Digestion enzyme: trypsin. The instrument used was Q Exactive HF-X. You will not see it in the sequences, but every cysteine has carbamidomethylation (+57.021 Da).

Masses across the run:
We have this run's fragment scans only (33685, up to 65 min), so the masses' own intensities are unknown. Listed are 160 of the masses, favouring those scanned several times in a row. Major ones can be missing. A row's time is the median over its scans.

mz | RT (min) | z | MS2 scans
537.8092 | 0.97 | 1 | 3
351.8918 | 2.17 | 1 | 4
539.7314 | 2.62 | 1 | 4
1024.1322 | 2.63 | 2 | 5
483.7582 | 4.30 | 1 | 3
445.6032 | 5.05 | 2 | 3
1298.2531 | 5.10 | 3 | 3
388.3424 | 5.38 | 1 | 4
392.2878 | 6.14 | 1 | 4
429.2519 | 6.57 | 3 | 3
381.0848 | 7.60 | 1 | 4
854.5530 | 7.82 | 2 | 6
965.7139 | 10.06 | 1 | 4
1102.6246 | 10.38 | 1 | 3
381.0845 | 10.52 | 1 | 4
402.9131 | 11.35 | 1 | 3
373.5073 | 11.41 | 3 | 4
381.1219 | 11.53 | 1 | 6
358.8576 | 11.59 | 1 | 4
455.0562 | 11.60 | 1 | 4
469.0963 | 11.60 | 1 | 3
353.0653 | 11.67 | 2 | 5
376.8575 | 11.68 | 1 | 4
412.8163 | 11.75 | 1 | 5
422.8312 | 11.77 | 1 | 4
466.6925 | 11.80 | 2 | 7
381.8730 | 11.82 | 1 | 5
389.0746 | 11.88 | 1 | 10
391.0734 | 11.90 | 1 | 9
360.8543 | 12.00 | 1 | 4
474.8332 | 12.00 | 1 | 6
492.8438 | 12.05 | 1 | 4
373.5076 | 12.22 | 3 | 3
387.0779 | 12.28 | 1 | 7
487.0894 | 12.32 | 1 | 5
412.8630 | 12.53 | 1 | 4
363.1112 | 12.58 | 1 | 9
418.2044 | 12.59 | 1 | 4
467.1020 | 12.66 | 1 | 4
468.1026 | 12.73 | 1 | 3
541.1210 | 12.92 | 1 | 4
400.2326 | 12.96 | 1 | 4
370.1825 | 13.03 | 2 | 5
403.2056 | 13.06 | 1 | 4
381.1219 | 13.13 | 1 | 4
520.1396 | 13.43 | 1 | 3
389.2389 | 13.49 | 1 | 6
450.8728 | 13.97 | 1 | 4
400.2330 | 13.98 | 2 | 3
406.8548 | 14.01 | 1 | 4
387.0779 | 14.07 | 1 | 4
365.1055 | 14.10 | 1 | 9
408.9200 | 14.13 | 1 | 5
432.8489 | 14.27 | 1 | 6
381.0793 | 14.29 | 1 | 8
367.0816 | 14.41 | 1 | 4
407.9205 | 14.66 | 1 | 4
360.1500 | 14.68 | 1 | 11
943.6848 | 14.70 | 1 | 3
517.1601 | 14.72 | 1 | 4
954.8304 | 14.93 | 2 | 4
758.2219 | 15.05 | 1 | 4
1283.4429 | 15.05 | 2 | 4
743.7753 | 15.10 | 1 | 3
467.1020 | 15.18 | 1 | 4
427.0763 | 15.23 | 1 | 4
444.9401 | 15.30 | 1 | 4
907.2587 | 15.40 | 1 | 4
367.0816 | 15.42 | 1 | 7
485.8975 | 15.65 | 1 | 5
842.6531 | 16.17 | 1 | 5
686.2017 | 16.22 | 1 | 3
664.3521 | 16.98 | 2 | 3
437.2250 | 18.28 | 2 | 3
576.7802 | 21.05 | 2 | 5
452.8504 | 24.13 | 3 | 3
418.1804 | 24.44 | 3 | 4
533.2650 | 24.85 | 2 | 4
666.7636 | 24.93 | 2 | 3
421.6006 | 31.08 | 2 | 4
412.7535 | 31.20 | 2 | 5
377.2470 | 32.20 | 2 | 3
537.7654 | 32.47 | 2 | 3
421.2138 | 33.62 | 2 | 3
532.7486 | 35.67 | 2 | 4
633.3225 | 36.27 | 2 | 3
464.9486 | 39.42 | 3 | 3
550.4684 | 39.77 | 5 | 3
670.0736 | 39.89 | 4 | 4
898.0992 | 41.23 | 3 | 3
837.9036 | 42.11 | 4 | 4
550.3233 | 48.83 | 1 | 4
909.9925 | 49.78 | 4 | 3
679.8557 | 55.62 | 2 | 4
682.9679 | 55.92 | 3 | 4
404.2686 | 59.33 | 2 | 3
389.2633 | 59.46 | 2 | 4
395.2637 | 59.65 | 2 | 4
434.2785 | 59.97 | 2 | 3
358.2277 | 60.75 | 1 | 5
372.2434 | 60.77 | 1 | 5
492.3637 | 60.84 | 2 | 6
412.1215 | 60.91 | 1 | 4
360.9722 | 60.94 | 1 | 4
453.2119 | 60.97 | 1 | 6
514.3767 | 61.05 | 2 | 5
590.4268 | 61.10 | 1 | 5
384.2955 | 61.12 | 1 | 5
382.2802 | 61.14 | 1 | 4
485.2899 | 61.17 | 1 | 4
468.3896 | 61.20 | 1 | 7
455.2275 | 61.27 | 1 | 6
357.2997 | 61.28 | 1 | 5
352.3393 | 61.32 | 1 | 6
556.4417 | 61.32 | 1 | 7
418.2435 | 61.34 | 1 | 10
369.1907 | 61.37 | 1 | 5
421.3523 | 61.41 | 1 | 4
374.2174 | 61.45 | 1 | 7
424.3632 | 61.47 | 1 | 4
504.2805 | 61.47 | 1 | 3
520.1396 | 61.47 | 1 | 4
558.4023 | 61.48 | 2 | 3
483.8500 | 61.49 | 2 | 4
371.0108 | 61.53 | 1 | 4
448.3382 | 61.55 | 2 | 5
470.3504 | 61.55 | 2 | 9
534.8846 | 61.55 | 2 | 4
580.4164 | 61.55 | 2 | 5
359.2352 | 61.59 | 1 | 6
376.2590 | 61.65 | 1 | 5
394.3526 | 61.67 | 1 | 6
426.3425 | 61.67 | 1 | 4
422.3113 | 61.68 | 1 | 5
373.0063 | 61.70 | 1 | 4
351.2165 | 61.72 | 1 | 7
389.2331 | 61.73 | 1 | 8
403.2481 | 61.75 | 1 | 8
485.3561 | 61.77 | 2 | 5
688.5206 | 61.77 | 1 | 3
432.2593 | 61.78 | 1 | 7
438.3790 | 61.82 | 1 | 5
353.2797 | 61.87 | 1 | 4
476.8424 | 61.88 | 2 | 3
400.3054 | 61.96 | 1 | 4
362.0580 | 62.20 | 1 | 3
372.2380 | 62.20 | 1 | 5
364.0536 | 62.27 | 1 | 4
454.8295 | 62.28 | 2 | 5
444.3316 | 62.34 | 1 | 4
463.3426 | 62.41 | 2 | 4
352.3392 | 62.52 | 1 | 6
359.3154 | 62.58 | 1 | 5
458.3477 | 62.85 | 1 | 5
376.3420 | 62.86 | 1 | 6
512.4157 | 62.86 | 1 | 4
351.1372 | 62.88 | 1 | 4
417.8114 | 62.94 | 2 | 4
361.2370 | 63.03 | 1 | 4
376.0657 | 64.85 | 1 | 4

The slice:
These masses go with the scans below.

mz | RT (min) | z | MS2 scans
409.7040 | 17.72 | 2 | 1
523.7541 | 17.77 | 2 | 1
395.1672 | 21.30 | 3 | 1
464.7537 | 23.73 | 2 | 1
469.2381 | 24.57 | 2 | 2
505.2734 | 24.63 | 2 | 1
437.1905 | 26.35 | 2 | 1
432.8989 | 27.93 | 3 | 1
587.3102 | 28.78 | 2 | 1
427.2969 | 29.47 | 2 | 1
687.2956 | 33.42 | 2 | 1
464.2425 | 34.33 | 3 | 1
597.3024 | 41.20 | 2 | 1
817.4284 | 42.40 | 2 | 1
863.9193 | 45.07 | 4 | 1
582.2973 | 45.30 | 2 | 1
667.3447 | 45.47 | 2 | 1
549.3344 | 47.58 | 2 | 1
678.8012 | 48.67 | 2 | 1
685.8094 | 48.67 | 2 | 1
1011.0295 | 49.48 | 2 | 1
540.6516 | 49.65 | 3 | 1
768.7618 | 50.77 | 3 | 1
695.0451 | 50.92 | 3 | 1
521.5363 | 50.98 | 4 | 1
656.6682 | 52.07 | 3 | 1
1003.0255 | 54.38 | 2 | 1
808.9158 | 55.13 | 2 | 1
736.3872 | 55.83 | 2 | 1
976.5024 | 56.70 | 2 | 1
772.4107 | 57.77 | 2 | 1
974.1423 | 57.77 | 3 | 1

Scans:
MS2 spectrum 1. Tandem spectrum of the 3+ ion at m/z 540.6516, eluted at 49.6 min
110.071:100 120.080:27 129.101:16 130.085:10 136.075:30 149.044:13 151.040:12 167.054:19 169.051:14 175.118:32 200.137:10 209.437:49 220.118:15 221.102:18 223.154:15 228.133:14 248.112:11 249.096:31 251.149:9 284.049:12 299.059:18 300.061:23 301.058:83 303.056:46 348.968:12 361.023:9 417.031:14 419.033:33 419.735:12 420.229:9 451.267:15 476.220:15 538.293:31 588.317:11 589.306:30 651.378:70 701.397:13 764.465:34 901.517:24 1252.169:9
First choice: QHLNLLHILSLYR
Probability correct: 99%
Ion assignments:
| m/z | ion |
|---|---|
| 110.071 | immonium H |
| 136.075 | immonium Y |
| 175.118 | y1+ |
| 200.137 | internal LN-CO |
| 223.154 | internal HL-CO |
| 228.133 | internal LN |
| 248.112 | b2-H2O+ |
| 249.096 | b2-NH3+ |
| 251.149 | internal HL |
| 419.735 | b7-H2O++ |
| 420.229 | b7-NH3++ |
| 451.267 | y3+ |
| 476.220 | b4-NH3+ |
| 538.293 | y4+ |
| 588.317 | b5-H2O+ |
| 589.306 | b5-NH3+ |
| 651.378 | y5+ |
| 701.397 | b6-H2O+ |
| 764.465 | y6+ |
| 901.517 | y7+ |

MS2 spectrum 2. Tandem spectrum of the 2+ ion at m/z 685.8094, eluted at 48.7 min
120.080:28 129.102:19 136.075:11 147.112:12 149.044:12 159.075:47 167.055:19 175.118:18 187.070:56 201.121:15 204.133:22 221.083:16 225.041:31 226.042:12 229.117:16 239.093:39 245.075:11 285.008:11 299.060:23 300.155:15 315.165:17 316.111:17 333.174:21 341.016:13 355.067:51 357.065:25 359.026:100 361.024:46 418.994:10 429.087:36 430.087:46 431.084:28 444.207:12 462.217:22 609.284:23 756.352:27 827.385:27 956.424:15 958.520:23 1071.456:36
First choice: unassigned

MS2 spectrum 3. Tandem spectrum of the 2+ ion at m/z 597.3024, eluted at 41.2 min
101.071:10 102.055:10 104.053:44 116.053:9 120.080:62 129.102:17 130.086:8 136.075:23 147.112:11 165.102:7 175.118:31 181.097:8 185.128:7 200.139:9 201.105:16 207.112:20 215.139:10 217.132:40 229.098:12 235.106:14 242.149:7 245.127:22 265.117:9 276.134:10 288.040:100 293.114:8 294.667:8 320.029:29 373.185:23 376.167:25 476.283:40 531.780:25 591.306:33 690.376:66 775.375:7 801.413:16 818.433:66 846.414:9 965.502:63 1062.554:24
First choice: MPFQVDSTLR
Probability correct: 99%
Ion assignments:
| m/z | ion |
|---|---|
| 101.071 | immonium Q |
| 104.053 | immonium M |
| 120.080 | immonium F |
| 175.118 | y1+ |
| 201.105 | a2+ |
| 215.139 | internal TL |
| 217.132 | internal PF-CO |
| 229.098 | b2+ |
| 245.127 | internal PF |
| 276.134 | internal FQ |
| 373.185 | internal PFQ |
| 376.167 | b3+ |
| 476.283 | y4+ |
| 531.780 | y9++ |
| 591.306 | y5+ |
| 690.376 | y6+ |
| 801.413 | y7-NH3+ |
| 818.433 | y7+ |
| 965.502 | y8+ |
| 1062.554 | y9+ |

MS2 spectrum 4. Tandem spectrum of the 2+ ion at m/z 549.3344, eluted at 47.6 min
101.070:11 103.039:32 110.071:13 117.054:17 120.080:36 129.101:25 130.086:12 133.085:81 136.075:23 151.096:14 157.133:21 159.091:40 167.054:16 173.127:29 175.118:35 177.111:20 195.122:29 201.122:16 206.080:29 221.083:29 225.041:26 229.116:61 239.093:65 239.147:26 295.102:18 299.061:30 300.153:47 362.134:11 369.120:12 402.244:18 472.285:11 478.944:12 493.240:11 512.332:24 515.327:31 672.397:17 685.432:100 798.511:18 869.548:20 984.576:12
First choice: LDAIGLIGVAR
Probability correct: 90%
Ion assignments:
| m/z | ion |
|---|---|
| 175.118 | y1+ |
| 201.122 | a2+ |
| 229.116 | b2+ |
| 300.153 | b3+ |
| 402.244 | y4+ |
| 515.327 | y5+ |
| 685.432 | y7+ |
| 798.511 | y8+ |
| 869.548 | y9+ |
| 984.576 | y10+ |

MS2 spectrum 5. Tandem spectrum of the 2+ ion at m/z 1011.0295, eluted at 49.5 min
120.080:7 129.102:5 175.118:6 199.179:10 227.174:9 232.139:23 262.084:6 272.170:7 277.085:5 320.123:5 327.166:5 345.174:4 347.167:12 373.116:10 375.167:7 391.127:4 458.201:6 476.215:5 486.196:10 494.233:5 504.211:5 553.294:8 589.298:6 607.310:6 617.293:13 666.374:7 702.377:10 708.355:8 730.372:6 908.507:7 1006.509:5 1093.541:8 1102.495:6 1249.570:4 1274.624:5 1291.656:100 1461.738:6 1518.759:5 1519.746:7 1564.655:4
First choice: LLEM[Oxidation]GGIPTSGQITLFDGR
Probability correct: 90%
Ion assignments:
| m/z | ion |
|---|---|
| 120.080 | immonium F |
| 175.118 | y1+ |
| 199.179 | a2+ |
| 227.174 | b2+ |
| 232.139 | y2+ |
| 262.084 | internal M[Oxidation]GG |
| 277.085 | internal EM[Oxidation] |
| 320.123 | internal FDG |
| 347.167 | y3+ |
| 375.167 | internal M[Oxidation]GGI |
| 391.127 | internal EM[Oxidation]GG |
| 494.233 | y4+ |
| 553.294 | b6-CH4SO+ |
| 589.298 | a6+ |
| 607.310 | y5+ |
| 617.293 | b6+ |
| 666.374 | b7-CH4SO+ |
| 702.377 | a7+ |
| 730.372 | b7+ |
| 1274.624 | y12-NH3+ |
| 1291.656 | y12+ |

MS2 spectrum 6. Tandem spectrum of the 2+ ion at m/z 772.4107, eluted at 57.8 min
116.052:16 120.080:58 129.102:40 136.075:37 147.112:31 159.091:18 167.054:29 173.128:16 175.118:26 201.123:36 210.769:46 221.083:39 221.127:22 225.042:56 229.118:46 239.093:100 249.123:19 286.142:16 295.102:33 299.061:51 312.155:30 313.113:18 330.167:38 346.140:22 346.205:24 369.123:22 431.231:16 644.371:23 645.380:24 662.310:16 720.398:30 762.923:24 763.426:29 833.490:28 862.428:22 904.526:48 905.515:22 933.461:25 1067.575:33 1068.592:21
First choice: LDTFYALFNLAQK
Probability correct: 99%
Ion assignments:
| m/z | ion |
|---|---|
| 120.080 | immonium F |
| 129.102 | y1-H2O+ |
| 136.075 | immonium Y |
| 147.112 | y1+ |
| 201.123 | a2+ |
| 229.118 | b2+ |
| 312.155 | b3-H2O+ |
| 330.167 | b3+ |
| 346.205 | y3+ |
| 720.398 | y6+ |
| 833.490 | y7+ |
| 904.526 | y8+ |
| 1067.575 | y9+ |

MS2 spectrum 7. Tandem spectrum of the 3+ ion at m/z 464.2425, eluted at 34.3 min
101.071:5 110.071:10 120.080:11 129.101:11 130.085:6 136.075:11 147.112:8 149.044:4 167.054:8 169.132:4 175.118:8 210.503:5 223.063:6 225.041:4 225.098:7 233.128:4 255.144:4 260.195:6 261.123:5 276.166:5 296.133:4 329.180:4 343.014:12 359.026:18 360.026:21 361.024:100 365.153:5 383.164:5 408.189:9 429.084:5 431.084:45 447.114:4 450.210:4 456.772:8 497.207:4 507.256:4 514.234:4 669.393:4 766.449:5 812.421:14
First choice: HSASNQPYFVLK
Probability correct: 99%
Ion assignments:
| m/z | ion |
|---|---|
| 101.071 | immonium Q |
| 110.071 | immonium H |
| 120.080 | immonium F |
| 129.101 | y1-H2O+ |
| 130.085 | y1-NH3+ |
| 136.075 | immonium Y |
| 147.112 | y1+ |
| 225.098 | b2+ |
| 260.195 | y2+ |
| 296.133 | b3+ |
| 365.153 | b4-H2O+ |
| 383.164 | b4+ |
| 408.189 | internal PYF |
| 497.207 | b5+ |
| 507.256 | internal PYFV |
| 669.393 | y5+ |
| 766.449 | y6+ |

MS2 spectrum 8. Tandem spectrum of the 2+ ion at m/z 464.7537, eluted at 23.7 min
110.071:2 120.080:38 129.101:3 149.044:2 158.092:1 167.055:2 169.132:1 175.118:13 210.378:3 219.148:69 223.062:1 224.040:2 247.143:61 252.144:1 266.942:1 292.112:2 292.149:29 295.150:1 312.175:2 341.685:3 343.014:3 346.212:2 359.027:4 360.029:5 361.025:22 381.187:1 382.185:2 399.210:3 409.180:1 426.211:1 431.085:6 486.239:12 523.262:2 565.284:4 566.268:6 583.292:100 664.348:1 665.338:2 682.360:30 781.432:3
First choice: FVVPSSHR
Probability correct: 99%
Ion assignments:
| m/z | ion |
|---|---|
| 110.071 | immonium H |
| 120.080 | immonium F |
| 158.092 | y1-NH3+ |
| 175.118 | y1+ |
| 219.148 | a2+ |
| 247.143 | b2+ |
| 292.149 | y5++ |
| 295.150 | y2-NH3+ |
| 312.175 | y2+ |
| 341.685 | y6++ |
| 346.212 | b3+ |
| 382.185 | y3-NH3+ |
| 399.210 | y3+ |
| 409.180 | internal PSSH |
| 486.239 | y4+ |
| 565.284 | y5-H2O+ |
| 566.268 | y5-NH3+ |
| 583.292 | y5+ |
| 664.348 | y6-H2O+ |
| 665.338 | y6-NH3+ |
| 682.360 | y6+ |
| 781.432 | y7+ |

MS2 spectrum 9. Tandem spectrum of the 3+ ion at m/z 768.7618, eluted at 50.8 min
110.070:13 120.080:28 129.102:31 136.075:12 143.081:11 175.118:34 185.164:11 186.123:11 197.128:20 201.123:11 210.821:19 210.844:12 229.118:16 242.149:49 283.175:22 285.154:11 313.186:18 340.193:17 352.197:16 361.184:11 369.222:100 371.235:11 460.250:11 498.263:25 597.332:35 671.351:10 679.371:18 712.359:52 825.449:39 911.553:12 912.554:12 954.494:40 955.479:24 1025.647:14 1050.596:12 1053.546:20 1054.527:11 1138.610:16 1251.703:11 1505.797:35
First choice: AAVAFGPGKPLEIVEIDVEPPR
Probability correct: 99%
Ion assignments:
| m/z | ion |
|---|---|
| 120.080 | immonium F |
| 143.081 | b2+ |
| 175.118 | y1+ |
| 186.123 | internal GK |
| 201.123 | internal VE-CO |
| 229.118 | internal VE |
| 242.149 | b3+ |
| 283.175 | internal PGK |
| 313.186 | b4+ |
| 340.193 | internal GPGK |
| 352.197 | y3-NH3+ |
| 369.222 | y3+ |
| 460.250 | b5+ |
| 498.263 | y4+ |
| 597.332 | y5+ |
| 671.351 | b8+ |
| 712.359 | y6+ |
| 825.449 | y7+ |
| 954.494 | y8+ |
| 1053.546 | y9+ |
| 1138.610 | b12+ |
| 1251.703 | b13+ |
| 1505.797 | y13+ |

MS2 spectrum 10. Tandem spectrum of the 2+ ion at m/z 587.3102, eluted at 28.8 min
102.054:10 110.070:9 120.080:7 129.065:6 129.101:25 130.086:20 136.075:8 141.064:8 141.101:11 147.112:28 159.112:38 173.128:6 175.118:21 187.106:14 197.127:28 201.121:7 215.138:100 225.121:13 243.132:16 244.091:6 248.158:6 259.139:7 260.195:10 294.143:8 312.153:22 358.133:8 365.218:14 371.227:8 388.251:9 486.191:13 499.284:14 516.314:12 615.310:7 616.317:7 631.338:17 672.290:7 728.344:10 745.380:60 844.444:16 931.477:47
First choice: ELSVNDQQIK
Probability correct: 99%
Ion assignments:
| m/z | ion |
|---|---|
| 102.054 | a1+ |
| 129.101 | y1-H2O+ |
| 130.086 | y1-NH3+ |
| 147.112 | y1+ |
| 159.112 | internal SV-CO |
| 173.128 | internal LS-CO |
| 187.106 | internal SV |
| 201.121 | internal LS |
| 215.138 | a2+ |
| 225.121 | b2-H2O+ |
| 243.132 | b2+ |
| 244.091 | internal DQ |
| 260.195 | y2+ |
| 312.153 | b3-H2O+ |
| 358.133 | internal NDQ |
| 371.227 | y3-NH3+ |
| 388.251 | y3+ |
| 486.191 | internal NDQQ |
| 499.284 | y4-NH3+ |
| 516.314 | y4+ |
| 631.338 | y5+ |
| 728.344 | y6-NH3+ |
| 745.380 | y6+ |
| 844.444 | y7+ |
| 931.477 | y8+ |

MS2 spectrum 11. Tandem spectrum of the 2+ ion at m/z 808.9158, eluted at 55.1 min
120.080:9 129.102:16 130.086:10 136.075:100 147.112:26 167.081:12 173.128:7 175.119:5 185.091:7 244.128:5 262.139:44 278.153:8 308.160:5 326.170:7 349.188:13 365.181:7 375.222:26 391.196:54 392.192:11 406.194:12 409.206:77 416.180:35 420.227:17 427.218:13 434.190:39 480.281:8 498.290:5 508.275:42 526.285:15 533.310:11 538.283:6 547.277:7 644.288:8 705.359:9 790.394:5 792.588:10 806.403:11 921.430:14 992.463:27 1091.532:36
First choice: [Gln->pyro-Glu]-QLTTVVADTGDIAAMK
Probability correct: 99%
Ion assignments:
| m/z | ion |
|---|---|
| 129.102 | y1-H2O+ |
| 130.086 | y1-NH3+ |
| 147.112 | y1+ |
| 278.153 | y2+ |
| 308.160 | b3-H2O+ |
| 326.170 | b3+ |
| 349.188 | y3+ |
| 409.206 | b4-H2O+ |
| 420.227 | y4+ |
| 427.218 | b4+ |
| 498.290 | a5+ |
| 508.275 | b5-H2O+ |
| 526.285 | b5+ |
| 533.310 | y5+ |
| 705.359 | y7+ |
| 806.403 | y8+ |
| 921.430 | y9+ |
| 992.463 | y10+ |
| 1091.532 | y11+ |

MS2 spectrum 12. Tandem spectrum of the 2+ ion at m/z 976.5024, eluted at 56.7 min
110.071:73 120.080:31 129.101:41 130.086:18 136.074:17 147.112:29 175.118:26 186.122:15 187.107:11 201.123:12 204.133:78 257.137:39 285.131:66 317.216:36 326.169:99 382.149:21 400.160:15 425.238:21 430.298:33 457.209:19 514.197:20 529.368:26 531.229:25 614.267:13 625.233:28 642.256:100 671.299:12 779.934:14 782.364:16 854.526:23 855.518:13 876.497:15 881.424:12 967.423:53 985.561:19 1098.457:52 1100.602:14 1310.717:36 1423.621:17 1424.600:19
First choice: HFDNQPIDMPLDVLLGK
Probability correct: 99%
Ion assignments:
| m/z | ion |
|---|---|
| 110.071 | immonium H |
| 120.080 | immonium F |
| 129.101 | y1-H2O+ |
| 130.086 | y1-NH3+ |
| 147.112 | y1+ |
| 186.122 | y2-H2O+ |
| 187.107 | y2-NH3+ |
| 204.133 | y2+ |
| 257.137 | a2+ |
| 285.131 | b2+ |
| 317.216 | y3+ |
| 326.169 | internal PID |
| 382.149 | b3-H2O+ |
| 400.160 | b3+ |
| 425.238 | internal PLDV |
| 430.298 | y4+ |
| 457.209 | internal PIDM |
| 514.197 | b4+ |
| 529.368 | y5+ |
| 614.267 | a5+ |
| 625.233 | b5-NH3+ |
| 642.256 | b5+ |
| 854.526 | y8+ |
| 967.423 | b8+ |
| 985.561 | y9+ |
| 1098.457 | b9+ |
| 1100.602 | y10+ |
| 1310.717 | y12+ |
| 1423.621 | b12+ |

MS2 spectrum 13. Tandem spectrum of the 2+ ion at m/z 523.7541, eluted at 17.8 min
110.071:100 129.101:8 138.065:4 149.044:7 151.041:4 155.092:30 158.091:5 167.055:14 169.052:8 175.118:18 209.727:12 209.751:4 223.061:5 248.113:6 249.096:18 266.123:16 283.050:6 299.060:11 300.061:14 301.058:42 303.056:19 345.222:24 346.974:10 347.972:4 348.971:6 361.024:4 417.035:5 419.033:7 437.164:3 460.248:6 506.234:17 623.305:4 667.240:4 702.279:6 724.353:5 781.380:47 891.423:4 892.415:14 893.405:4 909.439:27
First choice: HQGTYDVAR
Probability correct: 99%
Ion assignments:
| m/z | ion |
|---|---|
| 110.071 | immonium H |
| 158.091 | y1-NH3+ |
| 175.118 | y1+ |
| 248.113 | b2-H2O+ |
| 249.096 | b2-NH3+ |
| 266.123 | b2+ |
| 345.222 | y3+ |
| 437.164 | internal GTYD |
| 460.248 | y4+ |
| 623.305 | y5+ |
| 702.279 | b6+ |
| 724.353 | y6+ |
| 781.380 | y7+ |
| 891.423 | y8-H2O+ |
| 892.415 | y8-NH3+ |
| 909.439 | y8+ |

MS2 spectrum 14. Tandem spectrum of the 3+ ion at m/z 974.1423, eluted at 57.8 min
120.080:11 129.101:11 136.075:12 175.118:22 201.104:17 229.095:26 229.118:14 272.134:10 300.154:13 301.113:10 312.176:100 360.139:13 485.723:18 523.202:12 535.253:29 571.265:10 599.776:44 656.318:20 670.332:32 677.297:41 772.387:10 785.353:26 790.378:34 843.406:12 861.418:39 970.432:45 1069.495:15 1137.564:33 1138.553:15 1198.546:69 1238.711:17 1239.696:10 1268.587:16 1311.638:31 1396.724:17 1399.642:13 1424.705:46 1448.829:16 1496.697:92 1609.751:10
First choice: DRPM[Oxidation]AVNGQVVIQPMMYLALSYDHR
Probability correct: 75%
Alternative assignments: DRPMAVNGQVVIQPM[Oxidation]MYLALSYDHR - 10%
Ion assignments, taking the likeliest candidate:
| m/z | ion |
|---|---|
| 136.075 | immonium Y |
| 175.118 | y1+ |
| 272.134 | b2+ |
| 312.176 | y2+ |
| 360.139 | internal PMM |
| 523.202 | internal PMMY |
| 677.297 | y5+ |
| 790.378 | y6+ |
| 843.406 | y7-H2O+ |
| 861.418 | y7+ |
| 1137.564 | y9+ |
| 1399.642 | y11+ |
| 1496.697 | y12+ |

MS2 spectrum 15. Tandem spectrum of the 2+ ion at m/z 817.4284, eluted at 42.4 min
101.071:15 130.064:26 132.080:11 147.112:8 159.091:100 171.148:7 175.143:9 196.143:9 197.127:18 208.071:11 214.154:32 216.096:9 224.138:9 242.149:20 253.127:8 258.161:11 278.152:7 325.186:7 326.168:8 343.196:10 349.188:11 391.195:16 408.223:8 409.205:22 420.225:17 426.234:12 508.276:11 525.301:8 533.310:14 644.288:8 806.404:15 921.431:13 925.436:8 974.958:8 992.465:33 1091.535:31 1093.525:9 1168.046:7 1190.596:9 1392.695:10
Compared with scan 11, this peptide measures about 17.03 Da heavier. The peaks in common include scan 11's y2+, y3+, y4+, y5+, y8+, y9+, y10+ and y11+. Shifted by that mass: scan 11's b3+ to 343.196.
First choice: QLTTVVADTGDIAAMK
Probability correct: 99%
Ion assignments:
| m/z | ion |
|---|---|
| 101.071 | a1+ |
| 147.112 | y1+ |
| 214.154 | a2+ |
| 224.138 | b2-H2O+ |
| 242.149 | b2+ |
| 278.152 | y2+ |
| 325.186 | b3-H2O+ |
| 326.168 | b3-NH3+ |
| 343.196 | b3+ |
| 349.188 | y3+ |
| 420.225 | y4+ |
| 426.234 | b4-H2O+ |
| 525.301 | b5-H2O+ |
| 533.310 | y5+ |
| 806.404 | y8+ |
| 921.431 | y9+ |
| 992.465 | y10+ |
| 1091.535 | y11+ |
| 1190.596 | y12+ |
| 1392.695 | y14+ |

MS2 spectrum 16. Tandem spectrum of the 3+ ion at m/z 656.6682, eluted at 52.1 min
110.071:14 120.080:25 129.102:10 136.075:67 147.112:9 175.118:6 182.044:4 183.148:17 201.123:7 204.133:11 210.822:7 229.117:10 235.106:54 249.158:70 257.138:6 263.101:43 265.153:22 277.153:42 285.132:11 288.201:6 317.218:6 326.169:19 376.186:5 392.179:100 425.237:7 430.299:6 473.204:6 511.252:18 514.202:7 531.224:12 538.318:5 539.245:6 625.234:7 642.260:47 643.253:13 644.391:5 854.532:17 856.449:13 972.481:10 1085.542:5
Compared with scan 12, this peptide measures about 15.99 Da heavier. The peaks in common include scan 12's b2+, b4+, b5+, y1+, y2+, y3+, y4+ and y8+.
First choice: HFDNQPIDM[Oxidation]PLDVLLGK
Probability correct: 99%
Ion assignments:
| m/z | ion |
|---|---|
| 110.071 | immonium H |
| 120.080 | immonium F |
| 129.102 | y1-H2O+ |
| 147.112 | y1+ |
| 204.133 | y2+ |
| 257.138 | a2+ |
| 285.132 | b2+ |
| 317.218 | y3+ |
| 326.169 | internal PID |
| 425.237 | internal PLDV |
| 430.299 | y4+ |
| 473.204 | internal PIDM[Oxidation] |
| 514.202 | b4+ |
| 538.318 | internal PLDVL |
| 625.234 | b5-NH3+ |
| 642.260 | b5+ |
| 644.391 | y6+ |
| 854.532 | y8+ |

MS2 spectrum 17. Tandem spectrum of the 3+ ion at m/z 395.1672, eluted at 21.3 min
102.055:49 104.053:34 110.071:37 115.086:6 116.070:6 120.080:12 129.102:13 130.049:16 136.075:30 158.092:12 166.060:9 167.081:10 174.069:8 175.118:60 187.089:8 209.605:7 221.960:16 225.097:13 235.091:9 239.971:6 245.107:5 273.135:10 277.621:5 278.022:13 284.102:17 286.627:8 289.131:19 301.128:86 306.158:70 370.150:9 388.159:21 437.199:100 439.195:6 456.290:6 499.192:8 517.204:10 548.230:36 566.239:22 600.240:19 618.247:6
First choice: YHSETEMMR
Probability correct: 99%
Ion assignments:
| m/z | ion |
|---|---|
| 102.055 | immonium E |
| 104.053 | immonium M |
| 110.071 | immonium H |
| 136.075 | immonium Y |
| 158.092 | y1-NH3+ |
| 175.118 | y1+ |
| 225.097 | internal HS |
| 273.135 | a2+ |
| 289.131 | y2-NH3+ |
| 301.128 | b2+ |
| 306.158 | y2+ |
| 370.150 | b3-H2O+ |
| 388.159 | b3+ |
| 437.199 | y3+ |
| 499.192 | b4-H2O+ |
| 517.204 | b4+ |
| 548.230 | y4-H2O+ |
| 566.239 | y4+ |
| 600.240 | b5-H2O+ |
| 618.247 | b5+ |

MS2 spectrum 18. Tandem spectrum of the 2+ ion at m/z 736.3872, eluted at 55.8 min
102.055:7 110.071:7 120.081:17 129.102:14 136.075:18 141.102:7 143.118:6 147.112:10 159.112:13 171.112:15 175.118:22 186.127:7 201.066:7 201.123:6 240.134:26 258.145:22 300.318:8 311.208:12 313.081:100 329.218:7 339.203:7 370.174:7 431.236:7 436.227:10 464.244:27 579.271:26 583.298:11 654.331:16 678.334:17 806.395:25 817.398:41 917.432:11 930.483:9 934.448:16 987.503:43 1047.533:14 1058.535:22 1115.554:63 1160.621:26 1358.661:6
First choice: LGSVGAGIYAFFNR
Probability correct: 99%
Ion assignments:
| m/z | ion |
|---|---|
| 120.081 | immonium F |
| 136.075 | immonium Y |
| 143.118 | a2+ |
| 171.112 | b2+ |
| 175.118 | y1+ |
| 240.134 | b3-H2O+ |
| 258.145 | b3+ |
| 339.203 | b4-H2O+ |
| 436.227 | y3+ |
| 583.298 | y4+ |
| 654.331 | y5+ |
| 817.398 | y6+ |
| 930.483 | y7+ |
| 987.503 | y8+ |
| 1058.535 | y9+ |
| 1115.554 | y10+ |
| 1358.661 | y13+ |

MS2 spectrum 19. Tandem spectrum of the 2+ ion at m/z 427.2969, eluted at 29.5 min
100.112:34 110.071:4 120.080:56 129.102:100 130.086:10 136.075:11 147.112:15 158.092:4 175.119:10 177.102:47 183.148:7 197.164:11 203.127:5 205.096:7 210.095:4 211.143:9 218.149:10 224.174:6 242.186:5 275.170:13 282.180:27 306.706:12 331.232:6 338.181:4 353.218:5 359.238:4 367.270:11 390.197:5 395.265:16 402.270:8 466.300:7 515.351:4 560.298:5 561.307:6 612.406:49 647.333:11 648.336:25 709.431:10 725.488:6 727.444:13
First choice: KLPLAIAK
Probability correct: 99%
Ion assignments:
| m/z | ion |
|---|---|
| 129.102 | y1-H2O+ |
| 130.086 | y1-NH3+ |
| 147.112 | y1+ |
| 218.149 | y2+ |
| 224.174 | b2-H2O+ |
| 242.186 | b2+ |
| 282.180 | internal PLA |
| 306.706 | y6++ |
| 331.232 | y3+ |
| 395.265 | internal LPLA |
| 402.270 | y4+ |
| 466.300 | internal PLAIA |
| 515.351 | y5+ |
| 612.406 | y6+ |
| 725.488 | y7+ |
Another precursor seems to contribute: GFSGLDGAK/2 at m/z 426.22, with b2+ 205.096, y3+ 275.170, y4+ 390.197, y6+ 560.298, y7+ 647.333

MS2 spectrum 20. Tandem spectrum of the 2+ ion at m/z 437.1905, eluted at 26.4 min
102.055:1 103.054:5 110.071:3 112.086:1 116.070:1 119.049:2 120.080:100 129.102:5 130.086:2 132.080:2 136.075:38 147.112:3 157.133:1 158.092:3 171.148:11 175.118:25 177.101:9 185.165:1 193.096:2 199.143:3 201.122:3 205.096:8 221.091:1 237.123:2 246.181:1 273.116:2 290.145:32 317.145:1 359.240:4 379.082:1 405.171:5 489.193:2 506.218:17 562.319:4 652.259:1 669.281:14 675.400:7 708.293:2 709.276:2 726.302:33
First choice: FGYTDDR
Probability correct: 99%
Ion assignments:
| m/z | ion |
|---|---|
| 112.086 | immonium R-NH3 |
| 120.080 | immonium F |
| 136.075 | immonium Y |
| 158.092 | y1-NH3+ |
| 175.118 | y1+ |
| 177.101 | a2+ |
| 193.096 | internal GY-CO |
| 205.096 | b2+ |
| 221.091 | internal GY |
| 273.116 | y2-NH3+ |
| 290.145 | y2+ |
| 405.171 | y3+ |
| 489.193 | y4-NH3+ |
| 506.218 | y4+ |
| 652.259 | y5-NH3+ |
| 669.281 | y5+ |
| 708.293 | y6-H2O+ |
| 709.276 | y6-NH3+ |
| 726.302 | y6+ |

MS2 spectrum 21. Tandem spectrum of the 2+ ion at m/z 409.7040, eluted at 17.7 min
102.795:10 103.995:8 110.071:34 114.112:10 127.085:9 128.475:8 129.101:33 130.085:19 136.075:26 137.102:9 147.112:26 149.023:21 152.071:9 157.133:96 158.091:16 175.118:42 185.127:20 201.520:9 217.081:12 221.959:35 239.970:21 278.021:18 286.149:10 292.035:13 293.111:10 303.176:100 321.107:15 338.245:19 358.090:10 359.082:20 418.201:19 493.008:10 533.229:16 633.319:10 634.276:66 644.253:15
First choice: ALTDDQR
Probability correct: 90%
Ion assignments:
| m/z | ion |
|---|---|
| 157.133 | a2+ |
| 158.091 | y1-NH3+ |
| 175.118 | y1+ |
| 185.127 | b2+ |
| 217.081 | internal TD |
| 286.149 | y2-NH3+ |
| 303.176 | y2+ |
| 418.201 | y3+ |
| 533.229 | y4+ |
| 634.276 | y5+ |

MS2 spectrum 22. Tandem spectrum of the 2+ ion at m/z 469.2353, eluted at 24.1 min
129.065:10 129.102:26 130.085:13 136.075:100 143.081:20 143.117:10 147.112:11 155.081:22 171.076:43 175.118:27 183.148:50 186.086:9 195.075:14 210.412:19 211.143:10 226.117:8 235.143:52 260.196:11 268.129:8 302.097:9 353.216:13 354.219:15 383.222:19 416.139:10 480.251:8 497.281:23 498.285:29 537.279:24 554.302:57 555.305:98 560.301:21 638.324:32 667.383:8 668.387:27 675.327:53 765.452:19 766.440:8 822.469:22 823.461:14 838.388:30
First choice: VYDGENLK
Probability correct: 99%
Ion assignments:
| m/z | ion |
|---|---|
| 129.102 | y1-H2O+ |
| 130.085 | y1-NH3+ |
| 136.075 | immonium Y |
| 147.112 | y1+ |
| 235.143 | a2+ |
| 260.196 | y2+ |
| 302.097 | internal DGE |
| 416.139 | internal DGEN |
| 560.301 | y5+ |
| 675.327 | y6+ |
| 838.388 | y7+ |

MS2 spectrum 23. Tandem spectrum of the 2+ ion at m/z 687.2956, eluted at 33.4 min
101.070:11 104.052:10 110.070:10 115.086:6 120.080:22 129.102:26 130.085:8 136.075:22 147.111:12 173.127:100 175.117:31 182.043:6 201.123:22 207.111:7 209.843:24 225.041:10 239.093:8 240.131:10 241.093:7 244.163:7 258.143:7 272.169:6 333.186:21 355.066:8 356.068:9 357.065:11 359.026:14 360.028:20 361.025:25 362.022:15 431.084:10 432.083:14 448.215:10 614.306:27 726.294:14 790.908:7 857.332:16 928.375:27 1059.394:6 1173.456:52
First choice: TVGGMAMYDDSAR
Probability correct: 99%
Ion assignments:
| m/z | ion |
|---|---|
| 104.052 | immonium M |
| 136.075 | immonium Y |
| 173.127 | a2+ |
| 175.117 | y1+ |
| 201.123 | b2+ |
| 240.131 | b3-H2O+ |
| 258.143 | b3+ |
| 333.186 | y3+ |
| 448.215 | y4+ |
| 726.294 | y6+ |
| 857.332 | y7+ |
| 928.375 | y8+ |
| 1173.456 | y11+ |

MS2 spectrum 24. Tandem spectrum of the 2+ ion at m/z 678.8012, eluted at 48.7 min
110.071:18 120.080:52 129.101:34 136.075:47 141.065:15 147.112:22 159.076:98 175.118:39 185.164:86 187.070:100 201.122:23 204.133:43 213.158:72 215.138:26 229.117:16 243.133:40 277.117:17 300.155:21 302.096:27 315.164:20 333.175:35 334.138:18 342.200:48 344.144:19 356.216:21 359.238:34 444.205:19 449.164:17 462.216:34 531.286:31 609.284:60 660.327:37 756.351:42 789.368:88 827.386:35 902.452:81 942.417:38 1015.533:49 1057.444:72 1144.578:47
First choice: DALDDAFFEEGK
Probability correct: 99%
Ion assignments:
| m/z | ion |
|---|---|
| 120.080 | immonium F |
| 129.101 | y1-H2O+ |
| 147.112 | y1+ |
| 159.076 | a2+ |
| 187.070 | b2+ |
| 201.122 | internal LD-CO |
| 204.133 | y2+ |
| 229.117 | internal LD |
| 277.117 | internal FE |
| 300.155 | b3+ |
| 302.096 | internal DDA |
| 315.164 | y3-H2O+ |
| 333.175 | y3+ |
| 334.138 | internal DAF |
| 344.144 | internal LDD |
| 444.205 | y4-H2O+ |
| 449.164 | internal DDAF |
| 462.216 | y4+ |
| 609.284 | y5+ |
| 756.351 | y6+ |
| 827.386 | y7+ |
| 942.417 | y8+ |
| 1057.444 | y9+ |
Another precursor seems to contribute: VLELLEEGDALR/2 at m/z 678.87, with y1+ 175.118, b2+ 213.158, b3+ 342.200, y3+ 359.238, y5+ 531.286, y6+ 660.327, y7+ 789.368, y8+ 902.452, y9+ 1015.533, y10+ 1144.578

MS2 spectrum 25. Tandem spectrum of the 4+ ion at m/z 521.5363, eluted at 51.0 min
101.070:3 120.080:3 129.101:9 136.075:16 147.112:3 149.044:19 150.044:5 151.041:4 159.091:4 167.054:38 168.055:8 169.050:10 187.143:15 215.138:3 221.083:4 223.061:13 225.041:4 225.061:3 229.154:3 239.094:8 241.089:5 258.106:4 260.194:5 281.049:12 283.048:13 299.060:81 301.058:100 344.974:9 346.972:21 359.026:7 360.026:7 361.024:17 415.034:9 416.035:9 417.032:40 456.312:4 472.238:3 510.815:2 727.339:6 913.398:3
First choice: TIQEYADEIWHIKPVKL
Probability correct: 90%
Ion assignments:
| m/z | ion |
|---|---|
| 101.070 | immonium Q |
| 136.075 | immonium Y |
| 159.091 | immonium W |
| 187.143 | a2+ |
| 215.138 | b2+ |
| 260.194 | y2+ |
| 456.312 | y4+ |
| 472.238 | b4+ |
| 510.815 | y8++ |

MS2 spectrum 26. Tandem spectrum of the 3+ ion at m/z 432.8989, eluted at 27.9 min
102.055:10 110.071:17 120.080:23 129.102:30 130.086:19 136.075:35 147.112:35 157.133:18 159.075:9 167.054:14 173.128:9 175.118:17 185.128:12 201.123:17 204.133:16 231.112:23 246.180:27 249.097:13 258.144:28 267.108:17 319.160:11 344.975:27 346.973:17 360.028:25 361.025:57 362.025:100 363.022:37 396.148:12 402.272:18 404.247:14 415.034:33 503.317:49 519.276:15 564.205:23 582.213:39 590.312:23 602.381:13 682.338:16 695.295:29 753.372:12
First choice: EHEGEIVTGVVK
Probability correct: 99%
Ion assignments:
| m/z | ion |
|---|---|
| 102.055 | a1+ |
| 110.071 | immonium H |
| 129.102 | y1-H2O+ |
| 130.086 | y1-NH3+ |
| 147.112 | y1+ |
| 173.128 | y3++ |
| 246.180 | y2+ |
| 249.097 | b2-H2O+ |
| 258.144 | internal VTG |
| 267.108 | b2+ |
| 396.148 | b3+ |
| 402.272 | y4+ |
| 503.317 | y5+ |
| 564.205 | b5-H2O+ |
| 582.213 | b5+ |
| 602.381 | y6+ |
| 695.295 | b6+ |

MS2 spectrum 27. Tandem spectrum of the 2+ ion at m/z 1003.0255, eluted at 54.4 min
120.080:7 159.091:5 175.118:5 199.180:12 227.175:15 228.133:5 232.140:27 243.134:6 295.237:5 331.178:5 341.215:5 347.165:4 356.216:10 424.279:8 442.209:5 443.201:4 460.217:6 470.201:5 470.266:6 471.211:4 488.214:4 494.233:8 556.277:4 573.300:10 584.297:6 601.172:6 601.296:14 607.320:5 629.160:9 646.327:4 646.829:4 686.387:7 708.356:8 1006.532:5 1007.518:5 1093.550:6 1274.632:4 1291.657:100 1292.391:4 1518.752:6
Relative to scan 5, this peptide measures about 16.01 Da lighter. Shared peaks include that scan's b2+, y1+, y2+, y3+, y4+, y5+ and y12+. Moved by the same mass: scan 5's b6+ to 601.296.
First choice: LLEMGGIPTSGQITLFDGR
Probability correct: 99%
Ion assignments:
| m/z | ion |
|---|---|
| 120.080 | immonium F |
| 175.118 | y1+ |
| 199.180 | a2+ |
| 227.175 | b2+ |
| 228.133 | internal GGI |
| 232.140 | y2+ |
| 243.134 | internal LE |
| 347.165 | y3+ |
| 356.216 | b3+ |
| 494.233 | y4+ |
| 573.300 | a6+ |
| 584.297 | internal PTSGQI |
| 601.296 | b6+ |
| 607.320 | y5+ |
| 646.327 | y12++ |
| 646.829 | y12++ 13C |
| 708.356 | y6+ |
| 1006.532 | y9+ |
| 1093.550 | y10+ |
| 1274.632 | y12-NH3+ |
| 1291.657 | y12+ |

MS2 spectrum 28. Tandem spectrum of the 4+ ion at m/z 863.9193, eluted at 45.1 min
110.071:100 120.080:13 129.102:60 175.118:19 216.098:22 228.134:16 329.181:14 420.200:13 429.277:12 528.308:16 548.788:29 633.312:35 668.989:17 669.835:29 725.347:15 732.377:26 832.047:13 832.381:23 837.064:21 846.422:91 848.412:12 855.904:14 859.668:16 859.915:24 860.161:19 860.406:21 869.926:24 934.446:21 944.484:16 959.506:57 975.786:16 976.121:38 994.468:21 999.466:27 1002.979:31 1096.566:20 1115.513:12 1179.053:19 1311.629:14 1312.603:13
First choice: no reliable match

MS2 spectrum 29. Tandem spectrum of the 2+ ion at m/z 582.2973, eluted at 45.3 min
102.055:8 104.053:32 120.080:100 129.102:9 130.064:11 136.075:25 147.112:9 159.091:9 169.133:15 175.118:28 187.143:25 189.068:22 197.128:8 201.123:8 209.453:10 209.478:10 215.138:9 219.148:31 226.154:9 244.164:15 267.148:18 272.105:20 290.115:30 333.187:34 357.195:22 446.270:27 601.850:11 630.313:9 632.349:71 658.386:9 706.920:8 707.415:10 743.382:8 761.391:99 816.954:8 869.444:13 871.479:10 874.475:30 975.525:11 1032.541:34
First choice: MGTIEWLGTR
Probability correct: 99%
Ion assignments:
| m/z | ion |
|---|---|
| 102.055 | immonium E |
| 104.053 | immonium M |
| 159.091 | immonium W |
| 175.118 | y1+ |
| 187.143 | internal TI-CO |
| 189.068 | b2+ |
| 197.128 | internal TI-H2O |
| 215.138 | internal TI |
| 272.105 | b3-H2O+ |
| 290.115 | b3+ |
| 333.187 | y3+ |
| 446.270 | y4+ |
| 632.349 | y5+ |
| 743.382 | y6-H2O+ |
| 761.391 | y6+ |
| 874.475 | y7+ |
| 975.525 | y8+ |
| 1032.541 | y9+ |

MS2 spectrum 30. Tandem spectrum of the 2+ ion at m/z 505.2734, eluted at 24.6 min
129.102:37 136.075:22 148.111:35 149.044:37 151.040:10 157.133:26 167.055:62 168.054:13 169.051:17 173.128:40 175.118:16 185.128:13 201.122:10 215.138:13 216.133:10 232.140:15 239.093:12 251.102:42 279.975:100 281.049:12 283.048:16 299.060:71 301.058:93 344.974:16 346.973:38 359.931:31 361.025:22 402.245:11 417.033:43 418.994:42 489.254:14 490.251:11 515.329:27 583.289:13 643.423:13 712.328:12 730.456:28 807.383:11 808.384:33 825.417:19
First choice: AIIEVHDGR
Probability correct: 90%
Ion assignments:
| m/z | ion |
|---|---|
| 157.133 | a2+ |
| 175.118 | y1+ |
| 185.128 | b2+ |
| 232.140 | y2+ |
| 583.289 | y5+ |
| 712.328 | y6+ |
| 808.384 | y7-NH3+ |
| 825.417 | y7+ |

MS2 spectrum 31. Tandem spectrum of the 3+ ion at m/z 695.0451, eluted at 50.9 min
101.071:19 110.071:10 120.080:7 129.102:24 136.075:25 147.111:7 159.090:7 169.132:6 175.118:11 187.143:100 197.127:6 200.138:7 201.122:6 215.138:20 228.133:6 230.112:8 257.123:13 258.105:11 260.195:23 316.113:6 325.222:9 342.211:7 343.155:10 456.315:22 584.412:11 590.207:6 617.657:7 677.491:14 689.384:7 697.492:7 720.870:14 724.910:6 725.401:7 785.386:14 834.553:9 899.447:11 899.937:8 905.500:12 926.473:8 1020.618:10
The same neutral mass as scan 25, at another charge and at about the same time. Shared peaks include that scan's b2+, y2+ and y4+.
First choice: TIQEYADEIWHIKPVKL
Probability correct: 99%
Ion assignments:
| m/z | ion |
|---|---|
| 101.071 | immonium Q |
| 110.071 | immonium H |
| 136.075 | immonium Y |
| 159.090 | immonium W |
| 187.143 | a2+ |
| 197.127 | b2-H2O+ |
| 215.138 | b2+ |
| 230.112 | internal QE-CO |
| 258.105 | internal QE |
| 260.195 | y2+ |
| 316.113 | internal ADE |
| 325.222 | internal KPV |
| 456.315 | y4+ |
| 584.412 | y5+ |
| 697.492 | y6+ |
| 724.910 | y12++ |
| 834.553 | y7+ |
| 926.473 | y15-NH3++ |
| 1020.618 | y8+ |

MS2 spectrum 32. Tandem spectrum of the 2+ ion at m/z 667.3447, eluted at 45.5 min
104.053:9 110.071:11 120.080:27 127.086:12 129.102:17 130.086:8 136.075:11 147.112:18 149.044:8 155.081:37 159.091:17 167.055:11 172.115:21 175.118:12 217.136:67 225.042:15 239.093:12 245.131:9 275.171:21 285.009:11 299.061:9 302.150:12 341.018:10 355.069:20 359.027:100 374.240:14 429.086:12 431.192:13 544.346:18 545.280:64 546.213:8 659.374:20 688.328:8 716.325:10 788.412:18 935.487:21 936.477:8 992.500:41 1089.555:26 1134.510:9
First choice: MIPGFEDGLVGAK
Probability correct: 99%
Ion assignments:
| m/z | ion |
|---|---|
| 104.053 | immonium M |
| 120.080 | immonium F |
| 127.086 | internal PG-CO |
| 129.102 | y1-H2O+ |
| 130.086 | y1-NH3+ |
| 147.112 | y1+ |
| 155.081 | internal PG |
| 217.136 | a2+ |
| 245.131 | b2+ |
| 275.171 | y3+ |
| 302.150 | internal PGF |
| 374.240 | y4+ |
| 431.192 | internal PGFE |
| 544.346 | y6+ |
| 545.280 | y11++ |
| 659.374 | y7+ |
| 788.412 | y8+ |
| 935.487 | y9+ |
| 992.500 | y10+ |
| 1089.555 | y11+ |

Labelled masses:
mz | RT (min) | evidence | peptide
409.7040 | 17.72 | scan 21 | ALTDDQR
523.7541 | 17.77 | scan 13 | HQGTYDVAR
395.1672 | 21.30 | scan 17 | YHSETEMMR
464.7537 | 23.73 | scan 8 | FVVPSSHR
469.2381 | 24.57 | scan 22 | VYDGENLK
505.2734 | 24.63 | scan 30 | AIIEVHDGR
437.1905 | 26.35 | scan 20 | FGYTDDR
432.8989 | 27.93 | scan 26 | EHEGEIVTGVVK
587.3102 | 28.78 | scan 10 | ELSVNDQQIK
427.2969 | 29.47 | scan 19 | KLPLAIAK
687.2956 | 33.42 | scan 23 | TVGGMAMYDDSAR
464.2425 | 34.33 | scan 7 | HSASNQPYFVLK
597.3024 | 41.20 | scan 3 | MPFQVDSTLR
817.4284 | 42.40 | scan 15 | QLTTVVADTGDIAAMK
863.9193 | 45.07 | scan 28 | unlabelled
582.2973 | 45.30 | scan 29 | MGTIEWLGTR
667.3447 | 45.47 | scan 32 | MIPGFEDGLVGAK
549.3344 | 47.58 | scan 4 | LDAIGLIGVAR
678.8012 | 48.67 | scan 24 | DALDDAFFEEGK
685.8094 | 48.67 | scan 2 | unlabelled
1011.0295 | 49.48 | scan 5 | LLEM[Oxidation]GGIPTSGQITLFDGR
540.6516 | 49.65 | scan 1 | QHLNLLHILSLYR
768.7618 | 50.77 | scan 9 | AAVAFGPGKPLEIVEIDVEPPR
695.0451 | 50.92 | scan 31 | TIQEYADEIWHIKPVKL
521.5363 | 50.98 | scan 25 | TIQEYADEIWHIKPVKL
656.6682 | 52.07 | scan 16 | HFDNQPIDM[Oxidation]PLDVLLGK
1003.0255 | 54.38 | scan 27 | LLEMGGIPTSGQITLFDGR
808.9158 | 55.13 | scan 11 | [Gln->pyro-Glu]-QLTTVVADTGDIAAMK
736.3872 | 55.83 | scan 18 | LGSVGAGIYAFFNR
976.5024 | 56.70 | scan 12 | HFDNQPIDMPLDVLLGK
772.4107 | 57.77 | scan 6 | LDTFYALFNLAQK
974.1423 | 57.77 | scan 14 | DRPM[Oxidation]AVNGQVVIQPMMYLALSYDHR (site uncertain)